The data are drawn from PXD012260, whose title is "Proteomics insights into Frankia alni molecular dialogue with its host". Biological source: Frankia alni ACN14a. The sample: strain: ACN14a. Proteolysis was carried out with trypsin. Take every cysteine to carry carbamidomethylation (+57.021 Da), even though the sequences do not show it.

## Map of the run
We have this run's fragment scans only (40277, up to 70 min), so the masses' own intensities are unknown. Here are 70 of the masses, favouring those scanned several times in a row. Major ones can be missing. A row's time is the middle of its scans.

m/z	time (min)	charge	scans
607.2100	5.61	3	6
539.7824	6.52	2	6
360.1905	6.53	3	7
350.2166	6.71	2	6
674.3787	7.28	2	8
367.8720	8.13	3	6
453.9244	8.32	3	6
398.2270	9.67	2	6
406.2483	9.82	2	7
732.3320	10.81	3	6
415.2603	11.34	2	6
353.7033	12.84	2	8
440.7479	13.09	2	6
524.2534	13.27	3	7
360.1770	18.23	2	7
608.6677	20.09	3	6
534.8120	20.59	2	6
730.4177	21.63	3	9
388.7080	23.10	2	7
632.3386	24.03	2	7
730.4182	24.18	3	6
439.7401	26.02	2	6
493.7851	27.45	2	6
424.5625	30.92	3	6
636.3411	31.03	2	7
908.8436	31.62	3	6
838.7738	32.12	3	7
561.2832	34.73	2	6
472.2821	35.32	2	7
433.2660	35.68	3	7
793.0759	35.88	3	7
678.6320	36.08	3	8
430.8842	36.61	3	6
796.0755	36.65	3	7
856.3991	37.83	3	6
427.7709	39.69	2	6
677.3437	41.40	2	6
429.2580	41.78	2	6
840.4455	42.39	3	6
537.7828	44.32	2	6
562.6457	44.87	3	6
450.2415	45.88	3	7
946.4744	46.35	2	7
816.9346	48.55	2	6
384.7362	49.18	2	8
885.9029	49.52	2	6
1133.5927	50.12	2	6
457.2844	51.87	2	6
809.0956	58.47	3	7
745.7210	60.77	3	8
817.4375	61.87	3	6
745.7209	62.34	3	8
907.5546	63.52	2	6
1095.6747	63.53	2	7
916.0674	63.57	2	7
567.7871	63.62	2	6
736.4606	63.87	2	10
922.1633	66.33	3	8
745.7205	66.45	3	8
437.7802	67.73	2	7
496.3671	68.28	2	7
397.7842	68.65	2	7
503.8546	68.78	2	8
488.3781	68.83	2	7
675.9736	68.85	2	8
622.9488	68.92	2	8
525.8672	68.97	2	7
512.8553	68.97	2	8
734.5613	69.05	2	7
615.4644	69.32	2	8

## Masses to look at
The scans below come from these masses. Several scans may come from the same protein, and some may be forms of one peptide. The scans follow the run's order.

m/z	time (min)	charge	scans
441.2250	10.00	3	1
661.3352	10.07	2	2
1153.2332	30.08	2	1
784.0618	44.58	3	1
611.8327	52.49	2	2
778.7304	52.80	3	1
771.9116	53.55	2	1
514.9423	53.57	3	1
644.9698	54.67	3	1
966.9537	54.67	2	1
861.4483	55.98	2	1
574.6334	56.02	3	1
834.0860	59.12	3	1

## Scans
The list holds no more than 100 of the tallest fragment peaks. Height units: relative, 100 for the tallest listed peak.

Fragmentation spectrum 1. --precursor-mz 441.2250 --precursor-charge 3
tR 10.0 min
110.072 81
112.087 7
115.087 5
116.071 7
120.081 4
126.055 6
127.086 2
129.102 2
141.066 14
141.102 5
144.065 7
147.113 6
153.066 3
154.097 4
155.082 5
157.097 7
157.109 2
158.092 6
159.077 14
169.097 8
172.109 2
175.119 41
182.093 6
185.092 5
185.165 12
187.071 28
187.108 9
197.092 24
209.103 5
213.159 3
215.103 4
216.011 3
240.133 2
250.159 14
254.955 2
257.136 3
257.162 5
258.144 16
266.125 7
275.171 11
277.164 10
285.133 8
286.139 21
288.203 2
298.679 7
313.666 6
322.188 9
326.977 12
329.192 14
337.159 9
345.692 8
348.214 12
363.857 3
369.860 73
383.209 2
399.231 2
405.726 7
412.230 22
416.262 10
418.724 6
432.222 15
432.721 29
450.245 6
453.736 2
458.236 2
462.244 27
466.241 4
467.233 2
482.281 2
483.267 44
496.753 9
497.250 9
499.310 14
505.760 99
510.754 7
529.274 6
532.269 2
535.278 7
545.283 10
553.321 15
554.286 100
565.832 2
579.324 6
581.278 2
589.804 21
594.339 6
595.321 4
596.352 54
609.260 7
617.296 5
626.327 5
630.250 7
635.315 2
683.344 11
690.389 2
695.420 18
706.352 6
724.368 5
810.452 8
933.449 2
Rank 1: (+42.01)-TAPSGTHEPARR
Probability correct: 0.99
Source protein: Short chain dehydrogenase/reductase (FRAAL4034, Q0RIJ2)
Assignments:
110.07,immonium H
112.09,immonium R-NH3
116.07,a1
144.07,b1
157.11,y1-H2O
158.09,y1-NH3
175.12,y1
187.11,a2
197.09,b2-H2O
215.10,b2
250.16,y4²⁺
369.86,y10³⁺
383.21,y6²⁺
453.74,y8-NH3²⁺
462.24,y8²⁺
482.28,y4-NH3
496.75,y9-H2O²⁺
497.25,y9-NH3²⁺
499.31,y4
505.76,y9²⁺
545.28,y10-H2O²⁺
554.29,y10²⁺
589.80,y11²⁺
609.26,int. PSGTHE

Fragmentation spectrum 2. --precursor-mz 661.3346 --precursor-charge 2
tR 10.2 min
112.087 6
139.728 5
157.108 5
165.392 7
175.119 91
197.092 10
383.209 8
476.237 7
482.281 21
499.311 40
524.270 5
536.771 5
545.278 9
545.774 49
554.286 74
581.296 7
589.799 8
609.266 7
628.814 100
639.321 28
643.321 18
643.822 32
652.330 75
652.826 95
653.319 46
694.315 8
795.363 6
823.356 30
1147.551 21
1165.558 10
The same neutral mass as scan 1, in a different charge state and at about the same time. Shared peaks include that scan's y1, y4, y6²⁺, y10²⁺ and y11²⁺.
Rank 1: (+42.01)-TAPSGTHEPARR
Probability correct: 0.99
Source protein: Short chain dehydrogenase/reductase (FRAAL4034, Q0RIJ2)
Assignments:
112.09,immonium R-NH3
157.11,y1-H2O
175.12,y1
197.09,b2-H2O
383.21,y6²⁺
482.28,y4-NH3
499.31,y4
545.28,y10-H2O²⁺
545.77,y10-NH3²⁺
554.29,y10²⁺
581.30,y11-NH3²⁺
589.80,y11²⁺
609.27,int. PSGTHE
652.33,parent-H2O²⁺
652.83,parent-NH3²⁺
694.32,b7
795.36,a8
823.36,b8
1147.55,b11

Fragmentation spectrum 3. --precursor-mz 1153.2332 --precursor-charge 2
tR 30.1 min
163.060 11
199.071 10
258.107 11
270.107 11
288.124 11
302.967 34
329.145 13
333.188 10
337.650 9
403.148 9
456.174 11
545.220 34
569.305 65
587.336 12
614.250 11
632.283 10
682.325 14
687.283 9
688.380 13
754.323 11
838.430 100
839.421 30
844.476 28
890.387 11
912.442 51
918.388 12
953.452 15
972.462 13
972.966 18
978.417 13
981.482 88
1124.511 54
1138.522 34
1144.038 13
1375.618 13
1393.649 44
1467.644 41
Rank 1: no reliable match

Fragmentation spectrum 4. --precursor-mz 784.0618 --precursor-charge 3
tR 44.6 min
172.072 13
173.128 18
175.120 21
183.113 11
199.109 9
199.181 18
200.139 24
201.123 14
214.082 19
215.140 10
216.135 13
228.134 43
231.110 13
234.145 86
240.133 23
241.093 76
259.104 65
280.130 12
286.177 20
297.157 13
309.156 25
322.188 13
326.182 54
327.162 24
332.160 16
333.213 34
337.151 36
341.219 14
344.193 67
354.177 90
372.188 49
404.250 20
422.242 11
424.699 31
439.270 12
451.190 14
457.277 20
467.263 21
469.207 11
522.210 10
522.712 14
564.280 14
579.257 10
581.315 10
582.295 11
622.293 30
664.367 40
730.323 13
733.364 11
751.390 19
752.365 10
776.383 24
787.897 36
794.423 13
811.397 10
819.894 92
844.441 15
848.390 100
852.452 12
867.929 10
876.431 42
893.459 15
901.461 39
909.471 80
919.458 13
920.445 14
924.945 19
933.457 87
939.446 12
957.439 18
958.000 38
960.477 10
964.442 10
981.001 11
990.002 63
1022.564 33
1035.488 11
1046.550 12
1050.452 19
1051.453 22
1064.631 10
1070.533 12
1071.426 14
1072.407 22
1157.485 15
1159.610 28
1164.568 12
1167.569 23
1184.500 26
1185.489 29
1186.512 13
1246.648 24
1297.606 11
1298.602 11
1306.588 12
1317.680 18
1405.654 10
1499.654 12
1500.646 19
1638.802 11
Rank 1: GGGSIINISSM(+15.99)ASHLGTSPYAVSK
Probability correct: 0.99
Source protein: Short chain dehydrogenase/reductase (FRAAL4034, Q0RIJ2)
Assignments:
172.07,b3
173.13,int. SI-CO
183.11,int. SI-H2O
200.14,int. IN-CO
201.12,int. SI
216.14,y2-H2O
228.13,int. IN
231.11,a4
234.15,y2
241.09,b4-H2O
259.10,b4
332.16,int. PYA
333.21,y3
341.22,int. IIN
344.19,a5
354.18,b5-H2O
372.19,b5
404.25,y4
467.26,b6-H2O
582.30,b7-NH3
664.37,y6
751.39,y7
776.38,y15²⁺
787.90,y16-CH4SO²⁺
819.89,y16²⁺
844.44,y17-CH4SO²⁺
852.45,y8
867.93,y17-NH3²⁺
876.43,y17²⁺
901.46,y18-CH4SO²⁺
909.47,y9
924.95,y18-NH3²⁺
933.46,y18²⁺
958.00,y19-CH4SO²⁺
981.00,y19-H2O²⁺
990.00,y19²⁺
1022.56,y10
1046.55,y20²⁺
1159.61,y11
1246.65,y12
1317.68,y13
1638.80,y16

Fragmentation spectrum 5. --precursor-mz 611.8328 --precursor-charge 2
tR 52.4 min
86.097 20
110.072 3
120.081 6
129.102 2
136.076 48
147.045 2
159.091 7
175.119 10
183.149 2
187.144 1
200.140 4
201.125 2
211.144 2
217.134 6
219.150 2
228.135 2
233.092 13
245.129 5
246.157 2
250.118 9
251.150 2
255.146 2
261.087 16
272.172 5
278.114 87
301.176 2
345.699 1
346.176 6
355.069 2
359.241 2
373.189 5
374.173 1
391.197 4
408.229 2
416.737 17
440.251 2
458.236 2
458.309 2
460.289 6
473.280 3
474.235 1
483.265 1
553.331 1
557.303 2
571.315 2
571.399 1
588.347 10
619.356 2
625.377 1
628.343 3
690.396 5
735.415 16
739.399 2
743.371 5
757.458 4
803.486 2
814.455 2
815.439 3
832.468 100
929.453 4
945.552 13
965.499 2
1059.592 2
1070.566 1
Rank 1: YNLPFQTLAR
Probability correct: 0.99
Source protein: Short chain dehydrogenase/reductase (FRAAL4034, Q0RIJ2)
Assignments:
86.10,immonium L/I
120.08,immonium F
136.08,immonium Y
175.12,y1
183.15,int. LP-CO
200.14,int. NL-CO
211.14,int. LP
217.13,int. PF-CO
228.14,int. NL
245.13,int. PF
246.16,y2
250.12,a2
261.09,b2-NH3
278.11,b2
359.24,y3
373.19,b3-H2O
374.17,b3-NH3
391.20,b3
408.23,y7-NH3²⁺
416.74,y7²⁺
460.29,y4
473.28,y8²⁺
474.24,int. PFQT
571.32,y5-NH3
588.35,y5
735.42,y6
814.46,y7-H2O
815.44,y7-NH3
832.47,y7
945.55,y8
1059.59,y9
Likely interfering peptide: KPAVIDDPELGEIIAVR, charge 3, m/z 612.35; its peaks: y4 458.31, b7 739.40, y7 757.46, b9 965.50

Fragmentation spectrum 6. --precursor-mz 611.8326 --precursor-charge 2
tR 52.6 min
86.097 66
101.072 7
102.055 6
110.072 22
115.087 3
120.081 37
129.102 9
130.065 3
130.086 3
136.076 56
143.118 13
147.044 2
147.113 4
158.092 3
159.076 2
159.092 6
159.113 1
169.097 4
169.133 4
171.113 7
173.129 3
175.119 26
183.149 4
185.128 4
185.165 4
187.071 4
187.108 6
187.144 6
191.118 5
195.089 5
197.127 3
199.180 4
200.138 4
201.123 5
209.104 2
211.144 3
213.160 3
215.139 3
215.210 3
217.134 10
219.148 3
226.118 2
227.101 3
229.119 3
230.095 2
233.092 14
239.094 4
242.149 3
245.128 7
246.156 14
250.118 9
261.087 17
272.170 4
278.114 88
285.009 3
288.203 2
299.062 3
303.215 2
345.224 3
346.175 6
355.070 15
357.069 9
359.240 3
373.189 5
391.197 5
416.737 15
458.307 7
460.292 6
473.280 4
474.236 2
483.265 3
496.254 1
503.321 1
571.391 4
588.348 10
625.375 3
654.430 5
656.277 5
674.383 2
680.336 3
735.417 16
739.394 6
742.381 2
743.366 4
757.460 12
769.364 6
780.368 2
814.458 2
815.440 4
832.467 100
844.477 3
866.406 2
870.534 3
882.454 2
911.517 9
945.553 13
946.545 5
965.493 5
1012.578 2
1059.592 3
Same precursor as scan 5 and at about the same time. Recurring here: that scan's y4, y5, y6, y7, y7²⁺, y8, y8²⁺ and y9.
Rank 1: YNLPFQTLAR
Probability correct: 0.99
Source protein: Short chain dehydrogenase/reductase (FRAAL4034, Q0RIJ2)
Assignments:
86.10,immonium L/I
101.07,immonium Q
120.08,immonium F
136.08,immonium Y
158.09,y1-NH3
175.12,y1
183.15,int. LP-CO
185.13,int. LA
187.14,int. TL-CO
197.13,int. TL-H2O
211.14,int. LP
215.14,int. TL
217.13,int. PF-CO
245.13,int. PF
246.16,y2
250.12,a2
261.09,b2-NH3
278.11,b2
359.24,y3
373.19,b3-H2O
391.20,b3
416.74,y7²⁺
460.29,y4
473.28,y8²⁺
474.24,int. PFQT
588.35,y5
735.42,y6
814.46,y7-H2O
815.44,y7-NH3
832.47,y7
945.55,y8
1059.59,y9
Likely interfering peptide: KPAVIDDPELGEIIAVR, charge 3, m/z 612.35; its peaks: y3 345.22, y4 458.31, y5 571.39, b7 739.39, y7 757.46, b9 965.49

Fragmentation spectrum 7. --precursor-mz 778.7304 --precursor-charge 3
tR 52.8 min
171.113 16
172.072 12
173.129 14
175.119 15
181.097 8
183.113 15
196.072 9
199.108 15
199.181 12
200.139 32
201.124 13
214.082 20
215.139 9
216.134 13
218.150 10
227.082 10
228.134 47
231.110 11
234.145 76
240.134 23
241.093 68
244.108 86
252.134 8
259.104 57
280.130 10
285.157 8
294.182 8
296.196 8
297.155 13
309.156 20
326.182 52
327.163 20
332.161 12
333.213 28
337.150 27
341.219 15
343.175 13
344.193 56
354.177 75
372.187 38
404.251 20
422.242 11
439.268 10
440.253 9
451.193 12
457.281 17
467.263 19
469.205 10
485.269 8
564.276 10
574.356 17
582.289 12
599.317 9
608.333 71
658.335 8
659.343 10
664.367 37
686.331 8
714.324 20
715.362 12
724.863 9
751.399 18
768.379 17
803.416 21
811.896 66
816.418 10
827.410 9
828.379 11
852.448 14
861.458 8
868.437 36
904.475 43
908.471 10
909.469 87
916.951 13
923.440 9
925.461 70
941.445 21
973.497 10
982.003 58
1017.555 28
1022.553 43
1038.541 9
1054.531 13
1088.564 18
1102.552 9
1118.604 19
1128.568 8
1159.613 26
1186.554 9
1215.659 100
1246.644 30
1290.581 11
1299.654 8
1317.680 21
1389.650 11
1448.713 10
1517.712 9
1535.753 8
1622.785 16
Against scan 4, this peptide measures about 15.99 Da lighter. The peaks in common include scan 4's y6, y7, y8, y9, y10, y11, y12 and y13. Shifted by that mass, divided by the ion's charge: scan 4's y15²⁺ to 768.38, y16 to 1622.79, y16²⁺ to 811.90, y17²⁺ to 868.44, y18²⁺ to 925.46.
Rank 1: GGGSIINISSMASHLGTSPYAVSK
Probability correct: 0.99
Source protein: Short chain dehydrogenase/reductase (FRAAL4034, Q0RIJ2)
Assignments:
171.11,int. LG
172.07,b3
173.13,int. SI-CO
183.11,int. SI-H2O
200.14,int. IN-CO
201.12,int. SI
216.13,y2-H2O
228.13,int. IN
231.11,a4
234.15,y2
241.09,b4-H2O
259.10,b4
332.16,int. PYA
333.21,y3
341.22,int. IIN
344.19,a5
354.18,b5-H2O
372.19,b5
404.25,y4
457.28,a6
467.26,b6-H2O
485.27,b6
582.29,b7-NH3
599.32,b7
659.34,y13²⁺
664.37,y6
724.86,y14²⁺
751.40,y7
768.38,y15²⁺
811.90,y16²⁺
852.45,y8
868.44,y17²⁺
909.47,y9
916.95,y18-NH3²⁺
925.46,y18²⁺
973.50,y19-NH3²⁺
982.00,y19²⁺
1022.55,y10
1038.54,y20²⁺
1159.61,y11
1246.64,y12
1317.68,y13
1448.71,y14
1535.75,y15
1622.79,y16
Likely interfering peptide: WGVPTITNDGVSIAK, charge 2, m/z 779.42; its peaks: y2 218.15, b2 244.11, b3 343.18, y6 574.36, y9 904.48, y10 1017.56, y11 1118.60, y12 1215.66

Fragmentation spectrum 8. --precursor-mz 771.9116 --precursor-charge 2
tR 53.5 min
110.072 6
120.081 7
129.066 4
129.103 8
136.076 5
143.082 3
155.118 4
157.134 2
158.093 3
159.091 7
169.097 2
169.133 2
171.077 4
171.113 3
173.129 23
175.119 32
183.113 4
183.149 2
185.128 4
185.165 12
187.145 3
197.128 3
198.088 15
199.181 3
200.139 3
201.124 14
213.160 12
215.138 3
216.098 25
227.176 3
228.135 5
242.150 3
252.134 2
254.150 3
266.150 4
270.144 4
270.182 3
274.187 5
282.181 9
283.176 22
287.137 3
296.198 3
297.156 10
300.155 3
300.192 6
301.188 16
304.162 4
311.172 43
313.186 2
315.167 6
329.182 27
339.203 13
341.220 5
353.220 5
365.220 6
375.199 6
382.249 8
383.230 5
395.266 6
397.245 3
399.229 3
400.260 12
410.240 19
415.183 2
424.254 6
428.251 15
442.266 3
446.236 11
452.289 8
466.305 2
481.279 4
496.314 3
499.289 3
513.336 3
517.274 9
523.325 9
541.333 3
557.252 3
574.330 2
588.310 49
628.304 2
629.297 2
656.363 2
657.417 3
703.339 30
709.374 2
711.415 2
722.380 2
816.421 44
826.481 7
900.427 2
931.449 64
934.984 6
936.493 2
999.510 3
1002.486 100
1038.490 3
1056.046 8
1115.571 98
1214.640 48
Rank 1: GASIVLADIDAAAAER
Probability correct: 0.99
Source protein: Short chain dehydrogenase/reductase (FRAAL4034, Q0RIJ2)
Assignments:
129.07,b2
143.08,int. AA
157.13,int. LA-CO
158.09,y1-NH3
173.13,int. SI-CO
175.12,y1
183.11,int. SI-H2O
185.13,int. LA
185.17,int. IV-CO
198.09,b3-H2O
201.12,int. SI
213.16,int. IV
216.10,b3
282.18,int. SIV-H2O
287.14,y2-NH3
300.16,int. LAD
300.19,int. SIV
301.19,a4
304.16,y2
311.17,b4-H2O
329.18,b4
375.20,y3
410.24,b5-H2O
415.18,int. ADID
428.25,b5
446.24,y4
517.27,y5
523.33,b6-H2O
541.33,b6
588.31,y6
703.34,y7
816.42,y8
931.45,y9
1002.49,y10
1115.57,y11
1214.64,y12

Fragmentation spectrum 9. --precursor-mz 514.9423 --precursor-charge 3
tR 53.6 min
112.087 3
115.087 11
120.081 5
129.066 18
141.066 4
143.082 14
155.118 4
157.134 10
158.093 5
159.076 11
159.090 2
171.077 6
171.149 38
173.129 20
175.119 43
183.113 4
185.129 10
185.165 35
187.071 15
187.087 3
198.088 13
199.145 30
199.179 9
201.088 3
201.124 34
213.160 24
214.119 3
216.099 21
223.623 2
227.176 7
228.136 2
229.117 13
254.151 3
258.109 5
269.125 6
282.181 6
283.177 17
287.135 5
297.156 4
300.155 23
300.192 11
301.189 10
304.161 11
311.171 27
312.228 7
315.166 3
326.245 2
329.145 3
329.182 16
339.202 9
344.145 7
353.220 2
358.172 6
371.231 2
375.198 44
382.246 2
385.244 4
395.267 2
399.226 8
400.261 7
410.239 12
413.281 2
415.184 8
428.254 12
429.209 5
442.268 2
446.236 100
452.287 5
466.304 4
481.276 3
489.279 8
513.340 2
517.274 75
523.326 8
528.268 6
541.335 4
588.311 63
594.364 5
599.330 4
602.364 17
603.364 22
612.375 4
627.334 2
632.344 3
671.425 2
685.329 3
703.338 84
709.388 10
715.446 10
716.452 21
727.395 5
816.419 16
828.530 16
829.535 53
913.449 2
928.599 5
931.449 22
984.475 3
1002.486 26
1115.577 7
The same neutral mass as scan 8, at another charge and at about the same time. The peaks in common include scan 8's y4, y5, y6, y7, y8, y9, y10 and y11.
Rank 1: GASIVLADIDAAAAER
Probability correct: 0.99
Source protein: Short chain dehydrogenase/reductase (FRAAL4034, Q0RIJ2)
Assignments:
112.09,immonium R-NH3
115.09,int. AA-CO
129.07,b2
141.07,int. AS-H2O
143.08,int. AA
157.13,int. LA-CO
158.09,y1-NH3
159.08,int. AS
173.13,int. SI-CO
175.12,y1
183.11,int. SI-H2O
185.13,int. LA
185.17,int. IV-CO
187.07,int. AD
198.09,b3-H2O
201.09,int. AE
201.12,int. SI
213.16,int. IV
214.12,int. AAA
216.10,b3
223.62,y4²⁺
229.12,int. DI
258.11,int. DAA
282.18,int. SIV-H2O
287.14,y2-NH3
300.16,int. LAD
300.19,int. SIV
301.19,a4
304.16,y2
311.17,b4-H2O
326.25,int. IVL
329.15,int. DAAA
329.18,b4
344.15,int. DID
358.17,y3-NH3
371.23,int. ASIV
375.20,y3
399.23,int. VLAD
410.24,b5-H2O
415.18,int. ADID
428.25,b5
429.21,y4-NH3
446.24,y4
513.34,a6
517.27,y5
523.33,b6-H2O
541.34,b6
588.31,y6
594.36,b7-H2O
612.38,b7
685.33,y7-H2O
703.34,y7
709.39,b8-H2O
727.40,b8
816.42,y8
931.45,y9
984.48,y10-H2O
1002.49,y10
1115.58,y11
Likely interfering peptide: VVLLLNISR, charge 2, m/z 513.84; its peaks: b2 199.15, b3 312.23, y4 489.28, y5 602.36, y6 715.45, y7 828.53

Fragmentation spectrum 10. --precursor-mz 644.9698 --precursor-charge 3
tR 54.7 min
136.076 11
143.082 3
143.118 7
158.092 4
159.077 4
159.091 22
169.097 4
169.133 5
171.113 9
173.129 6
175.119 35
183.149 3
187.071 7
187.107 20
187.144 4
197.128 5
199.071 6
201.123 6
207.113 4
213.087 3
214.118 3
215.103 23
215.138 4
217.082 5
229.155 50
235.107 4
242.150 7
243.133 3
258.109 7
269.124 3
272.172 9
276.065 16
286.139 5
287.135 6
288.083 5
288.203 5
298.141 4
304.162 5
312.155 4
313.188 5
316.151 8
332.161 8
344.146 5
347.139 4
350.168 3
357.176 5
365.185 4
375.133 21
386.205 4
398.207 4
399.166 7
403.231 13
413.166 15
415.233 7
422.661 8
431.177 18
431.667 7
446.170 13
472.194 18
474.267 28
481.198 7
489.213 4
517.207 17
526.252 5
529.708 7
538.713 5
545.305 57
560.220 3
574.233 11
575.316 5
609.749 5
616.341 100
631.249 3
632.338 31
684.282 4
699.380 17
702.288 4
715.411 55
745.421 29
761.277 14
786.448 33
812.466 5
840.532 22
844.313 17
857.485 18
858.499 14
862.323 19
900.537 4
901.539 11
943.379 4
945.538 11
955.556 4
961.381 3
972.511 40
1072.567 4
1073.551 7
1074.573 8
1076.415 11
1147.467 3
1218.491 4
Rank 1: CDVAAEDTVDAAVAAAVER
Probability correct: 0.99
Source protein: Short chain dehydrogenase/reductase (FRAAL4034, Q0RIJ2)
Assignments:
143.08,int. AA
143.12,int. VA-CO
158.09,y1-NH3
159.08,int. DA-CO
171.11,int. VA
173.13,int. TV-CO
175.12,y1
187.07,int. DA
187.11,int. DV-CO
199.07,int. DT-H2O
201.12,int. TV
214.12,int. AAA
215.10,int. DV
217.08,int. DT
242.15,int. VAA
258.11,int. DAA
276.07,b2
286.14,int. DVA
287.14,y2-NH3
298.14,int. DTV-H2O
304.16,y2
313.19,int. AAVA
316.15,int. DTV
347.14,a3
357.18,int. DVAA
375.13,b3
386.21,y3-NH3
403.23,y3
431.18,int. DTVD
446.17,b4
474.27,y4
489.21,a5
517.21,b5
545.31,y5
616.34,y6
715.41,y7
761.28,b7
786.45,y8
844.31,b8-H2O
857.49,y9
862.32,b8
943.38,b9-H2O
972.51,y10
1076.42,b10
1147.47,b11
1218.49,b12

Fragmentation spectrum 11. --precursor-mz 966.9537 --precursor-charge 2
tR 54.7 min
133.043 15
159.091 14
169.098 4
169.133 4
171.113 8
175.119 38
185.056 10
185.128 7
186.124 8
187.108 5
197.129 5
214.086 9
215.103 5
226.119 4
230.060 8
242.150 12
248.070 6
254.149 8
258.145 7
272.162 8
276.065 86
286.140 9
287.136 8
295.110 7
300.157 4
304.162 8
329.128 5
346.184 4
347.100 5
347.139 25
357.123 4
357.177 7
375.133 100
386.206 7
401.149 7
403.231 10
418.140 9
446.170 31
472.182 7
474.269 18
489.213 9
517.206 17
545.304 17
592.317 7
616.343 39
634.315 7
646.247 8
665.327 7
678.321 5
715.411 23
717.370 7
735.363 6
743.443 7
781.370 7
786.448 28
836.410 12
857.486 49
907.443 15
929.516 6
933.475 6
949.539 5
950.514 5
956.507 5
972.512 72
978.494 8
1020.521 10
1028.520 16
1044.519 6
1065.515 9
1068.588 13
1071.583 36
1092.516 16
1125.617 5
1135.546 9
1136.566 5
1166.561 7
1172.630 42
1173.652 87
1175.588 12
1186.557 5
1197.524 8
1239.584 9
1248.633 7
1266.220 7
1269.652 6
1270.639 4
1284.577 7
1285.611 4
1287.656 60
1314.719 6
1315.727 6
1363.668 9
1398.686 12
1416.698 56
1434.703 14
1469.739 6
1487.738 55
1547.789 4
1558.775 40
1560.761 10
The same neutral mass as scan 10, at another charge and at about the same time. Recurring here: that scan's y3, y4, y5, y6, y7, y8, y9 and y10.
Rank 1: CDVAAEDTVDAAVAAAVER
Probability correct: 0.99
Source protein: Short chain dehydrogenase/reductase (FRAAL4034, Q0RIJ2)
Assignments:
133.04,a1
171.11,int. VA
175.12,y1
187.11,int. DV-CO
215.10,int. DV
242.15,int. VAA
248.07,a2
276.07,b2
286.14,int. DVA
287.14,y2-NH3
300.16,int. AVE
304.16,y2
347.14,a3
357.12,b3-H2O
357.18,int. DVAA
375.13,b3
386.21,y3-NH3
403.23,y3
446.17,b4
474.27,y4
489.21,a5
517.21,b5
545.30,y5
616.34,y6
646.25,b6
715.41,y7
735.36,y15-H2O²⁺
786.45,y8
857.49,y9
972.51,y10
1071.58,y11
1172.63,y12
1269.65,y13-H2O
1270.64,y13-NH3
1287.66,y13
1398.69,y14-H2O
1416.70,y14
1487.74,y15
1558.78,y16

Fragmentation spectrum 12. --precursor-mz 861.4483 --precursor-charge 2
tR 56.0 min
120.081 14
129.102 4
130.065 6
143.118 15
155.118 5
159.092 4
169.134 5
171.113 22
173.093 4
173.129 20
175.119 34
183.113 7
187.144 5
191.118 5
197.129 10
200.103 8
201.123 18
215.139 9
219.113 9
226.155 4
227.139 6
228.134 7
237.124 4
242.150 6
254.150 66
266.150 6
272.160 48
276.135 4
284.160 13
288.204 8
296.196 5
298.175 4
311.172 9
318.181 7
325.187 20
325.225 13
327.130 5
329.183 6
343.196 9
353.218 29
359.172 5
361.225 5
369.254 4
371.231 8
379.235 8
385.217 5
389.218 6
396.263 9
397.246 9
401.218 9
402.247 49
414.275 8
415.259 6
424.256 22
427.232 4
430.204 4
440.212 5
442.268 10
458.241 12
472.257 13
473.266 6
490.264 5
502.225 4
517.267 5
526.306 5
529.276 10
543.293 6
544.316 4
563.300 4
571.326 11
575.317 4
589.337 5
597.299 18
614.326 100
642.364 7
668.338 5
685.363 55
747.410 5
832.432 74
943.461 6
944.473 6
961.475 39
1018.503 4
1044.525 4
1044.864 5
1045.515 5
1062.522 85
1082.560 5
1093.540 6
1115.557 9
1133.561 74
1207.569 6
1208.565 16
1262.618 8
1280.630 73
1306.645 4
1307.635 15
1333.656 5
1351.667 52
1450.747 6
Rank 1: GLTVAFATEFAPDNIR
Probability correct: 0.99
Source protein: Short chain dehydrogenase/reductase (FRAAL4034, Q0RIJ2)
Assignments:
120.08,immonium F
143.12,a2
171.11,b2
173.09,int. AT
173.13,int. TV-CO
175.12,y1
183.11,int. TV-H2O
187.14,int. LT-CO
191.12,int. AF-CO
197.13,int. LT-H2O
201.12,int. TV
215.14,int. LT
219.11,int. AF
228.13,int. NI
254.15,b3-H2O
272.16,b3
288.20,y2
318.18,int. VAF
327.13,int. PDN
353.22,b4-H2O
371.23,b4
385.22,y3-NH3
389.22,int. VAFA
402.25,y3
414.28,a5
424.26,b5-H2O
440.21,int. PDNI
442.27,b5
571.33,b6-H2O
589.34,b6
597.30,y5-NH3
614.33,y5
642.36,b7-H2O
668.34,y6-NH3
685.36,y6
832.43,y7
943.46,y8-H2O
944.47,y8-H2O+i
961.48,y8
1062.52,y9
1115.56,y10-H2O
1133.56,y10
1262.62,y11-H2O
1280.63,y11
1333.66,y12-H2O
1351.67,y12
1450.75,y13

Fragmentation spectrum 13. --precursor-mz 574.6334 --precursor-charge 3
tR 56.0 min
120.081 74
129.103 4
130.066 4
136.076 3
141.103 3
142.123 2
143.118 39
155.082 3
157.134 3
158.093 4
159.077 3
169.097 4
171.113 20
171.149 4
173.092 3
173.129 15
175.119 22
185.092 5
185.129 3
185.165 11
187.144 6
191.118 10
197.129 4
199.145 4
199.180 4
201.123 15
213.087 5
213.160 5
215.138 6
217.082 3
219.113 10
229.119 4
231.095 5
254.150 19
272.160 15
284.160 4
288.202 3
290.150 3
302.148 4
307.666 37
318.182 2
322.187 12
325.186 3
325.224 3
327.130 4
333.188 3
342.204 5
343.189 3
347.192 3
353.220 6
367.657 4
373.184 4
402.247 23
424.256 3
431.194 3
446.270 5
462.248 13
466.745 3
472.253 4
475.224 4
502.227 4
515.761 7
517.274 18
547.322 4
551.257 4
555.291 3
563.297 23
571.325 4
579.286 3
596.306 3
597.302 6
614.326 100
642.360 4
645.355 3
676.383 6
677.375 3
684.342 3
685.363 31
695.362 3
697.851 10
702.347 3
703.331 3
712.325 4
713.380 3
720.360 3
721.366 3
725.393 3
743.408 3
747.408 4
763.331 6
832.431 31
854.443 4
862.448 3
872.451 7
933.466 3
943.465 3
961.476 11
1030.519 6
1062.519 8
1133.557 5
Same neutral mass as scan 12, at another charge and at about the same time. The peaks in common include that scan's y2, y3, y5, y6, y7, y8, y9 and y10.
Rank 1: GLTVAFATEFAPDNIR
Probability correct: 0.99
Source protein: Short chain dehydrogenase/reductase (FRAAL4034, Q0RIJ2)
Assignments:
120.08,immonium F
141.10,int. AP-CO
143.12,a2
155.08,int. AT-H2O
158.09,y1-NH3
169.10,int. AP
171.11,b2
173.09,int. AT
173.13,int. TV-CO
175.12,y1
185.09,int. PD-CO
187.14,int. LT-CO
191.12,int. AF-CO
197.13,int. LT-H2O
201.12,int. TV
213.09,int. PD
215.14,int. LT
219.11,int. AF
231.10,int. TE
254.15,b3-H2O
272.16,b3
288.20,y2
290.15,int. AFA
307.67,y5²⁺
318.18,int. VAF
327.13,int. PDN
343.19,y6²⁺
353.22,b4-H2O
402.25,y3
424.26,b5-H2O
431.19,int. FAPD
517.27,y4
571.33,b6-H2O
597.30,y5-NH3
614.33,y5
642.36,b7-H2O
685.36,y6
743.41,b8-H2O
832.43,y7
872.45,b9-H2O
943.47,y8-H2O
961.48,y8
1062.52,y9
1133.56,y10

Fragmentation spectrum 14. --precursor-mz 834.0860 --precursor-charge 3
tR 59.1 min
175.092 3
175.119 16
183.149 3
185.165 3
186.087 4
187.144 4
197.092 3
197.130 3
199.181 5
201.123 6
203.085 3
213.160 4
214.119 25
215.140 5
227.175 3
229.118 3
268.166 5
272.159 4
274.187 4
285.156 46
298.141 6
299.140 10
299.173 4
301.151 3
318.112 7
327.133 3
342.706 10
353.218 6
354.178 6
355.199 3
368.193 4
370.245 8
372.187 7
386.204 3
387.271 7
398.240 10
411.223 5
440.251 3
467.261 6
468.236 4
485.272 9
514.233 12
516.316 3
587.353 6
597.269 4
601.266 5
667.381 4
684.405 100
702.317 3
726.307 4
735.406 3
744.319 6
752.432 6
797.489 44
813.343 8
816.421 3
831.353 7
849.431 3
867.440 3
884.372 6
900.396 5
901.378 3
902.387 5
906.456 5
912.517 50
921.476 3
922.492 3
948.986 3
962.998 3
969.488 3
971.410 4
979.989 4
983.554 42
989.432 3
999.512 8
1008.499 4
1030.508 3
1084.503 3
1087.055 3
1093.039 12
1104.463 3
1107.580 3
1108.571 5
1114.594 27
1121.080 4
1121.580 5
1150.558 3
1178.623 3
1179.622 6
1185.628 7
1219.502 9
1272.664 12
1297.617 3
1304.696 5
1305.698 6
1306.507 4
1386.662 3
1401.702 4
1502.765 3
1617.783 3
Rank 1: VNAISPGLMDTESAMADLPAELVR
Probability correct: 0.99
Source protein: Short chain dehydrogenase/reductase (FRAAL4034, Q0RIJ2)
Assignments:
175.09,int. AM-CO
175.12,y1
185.17,int. LV-CO
186.09,int. NA
197.09,b2-NH3
201.12,int. IS
203.09,int. AM
213.16,int. LV
214.12,b2
229.12,int. DL
268.17,int. PGL
272.16,int. AIS
274.19,y2
285.16,b3
298.14,int. PAE
299.17,int. NAI
318.11,int. MAD
342.71,y6²⁺
355.20,int. ISPG
370.25,y3-NH3
386.20,int. NAIS
387.27,y3
398.24,b4
411.22,int. LPAE
467.26,b5-H2O
485.27,b5
514.23,int. PGLMD
516.32,y4
587.35,y5
667.38,y6-NH3
684.41,y6
735.41,b8-NH3
752.43,b8
797.49,y7
912.52,y8
983.55,y9
1008.50,y19²⁺
1114.59,y10
1185.63,y11
1272.66,y12
1297.62,b13-H2O
1386.66,b14
1401.70,y13
1502.77,y14
1617.78,y15

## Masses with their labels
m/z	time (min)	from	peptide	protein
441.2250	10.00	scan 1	(+42.01)-TAPSGTHEPARR	Short chain dehydrogenase/reductase (Q0RIJ2)
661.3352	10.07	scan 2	(+42.01)-TAPSGTHEPARR	Short chain dehydrogenase/reductase (Q0RIJ2)
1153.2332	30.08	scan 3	unlabelled	-
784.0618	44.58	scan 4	GGGSIINISSM(+15.99)ASHLGTSPYAVSK	Short chain dehydrogenase/reductase (Q0RIJ2)
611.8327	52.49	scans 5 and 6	YNLPFQTLAR	Short chain dehydrogenase/reductase (Q0RIJ2)
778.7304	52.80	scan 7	GGGSIINISSMASHLGTSPYAVSK	Short chain dehydrogenase/reductase (Q0RIJ2)
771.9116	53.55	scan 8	GASIVLADIDAAAAER	Short chain dehydrogenase/reductase (Q0RIJ2)
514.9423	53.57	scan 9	GASIVLADIDAAAAER	Short chain dehydrogenase/reductase (Q0RIJ2)
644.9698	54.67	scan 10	CDVAAEDTVDAAVAAAVER	Short chain dehydrogenase/reductase (Q0RIJ2)
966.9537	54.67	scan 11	CDVAAEDTVDAAVAAAVER	Short chain dehydrogenase/reductase (Q0RIJ2)
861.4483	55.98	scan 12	GLTVAFATEFAPDNIR	Short chain dehydrogenase/reductase (Q0RIJ2)
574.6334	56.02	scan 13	GLTVAFATEFAPDNIR	Short chain dehydrogenase/reductase (Q0RIJ2)
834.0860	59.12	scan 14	VNAISPGLMDTESAMADLPAELVR	Short chain dehydrogenase/reductase (Q0RIJ2)

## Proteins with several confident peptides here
- Scans 1, 2, 4, 5, 6, 7, 8, 9, 10, 11, 12, 13 and 14: 7 peptides of Short chain dehydrogenase/reductase (FRAAL4034, Q0RIJ2). These scans cover residues 2-13, 40-55, 72-90, 108-117, 146-169 and 174-213 of its 261 residues.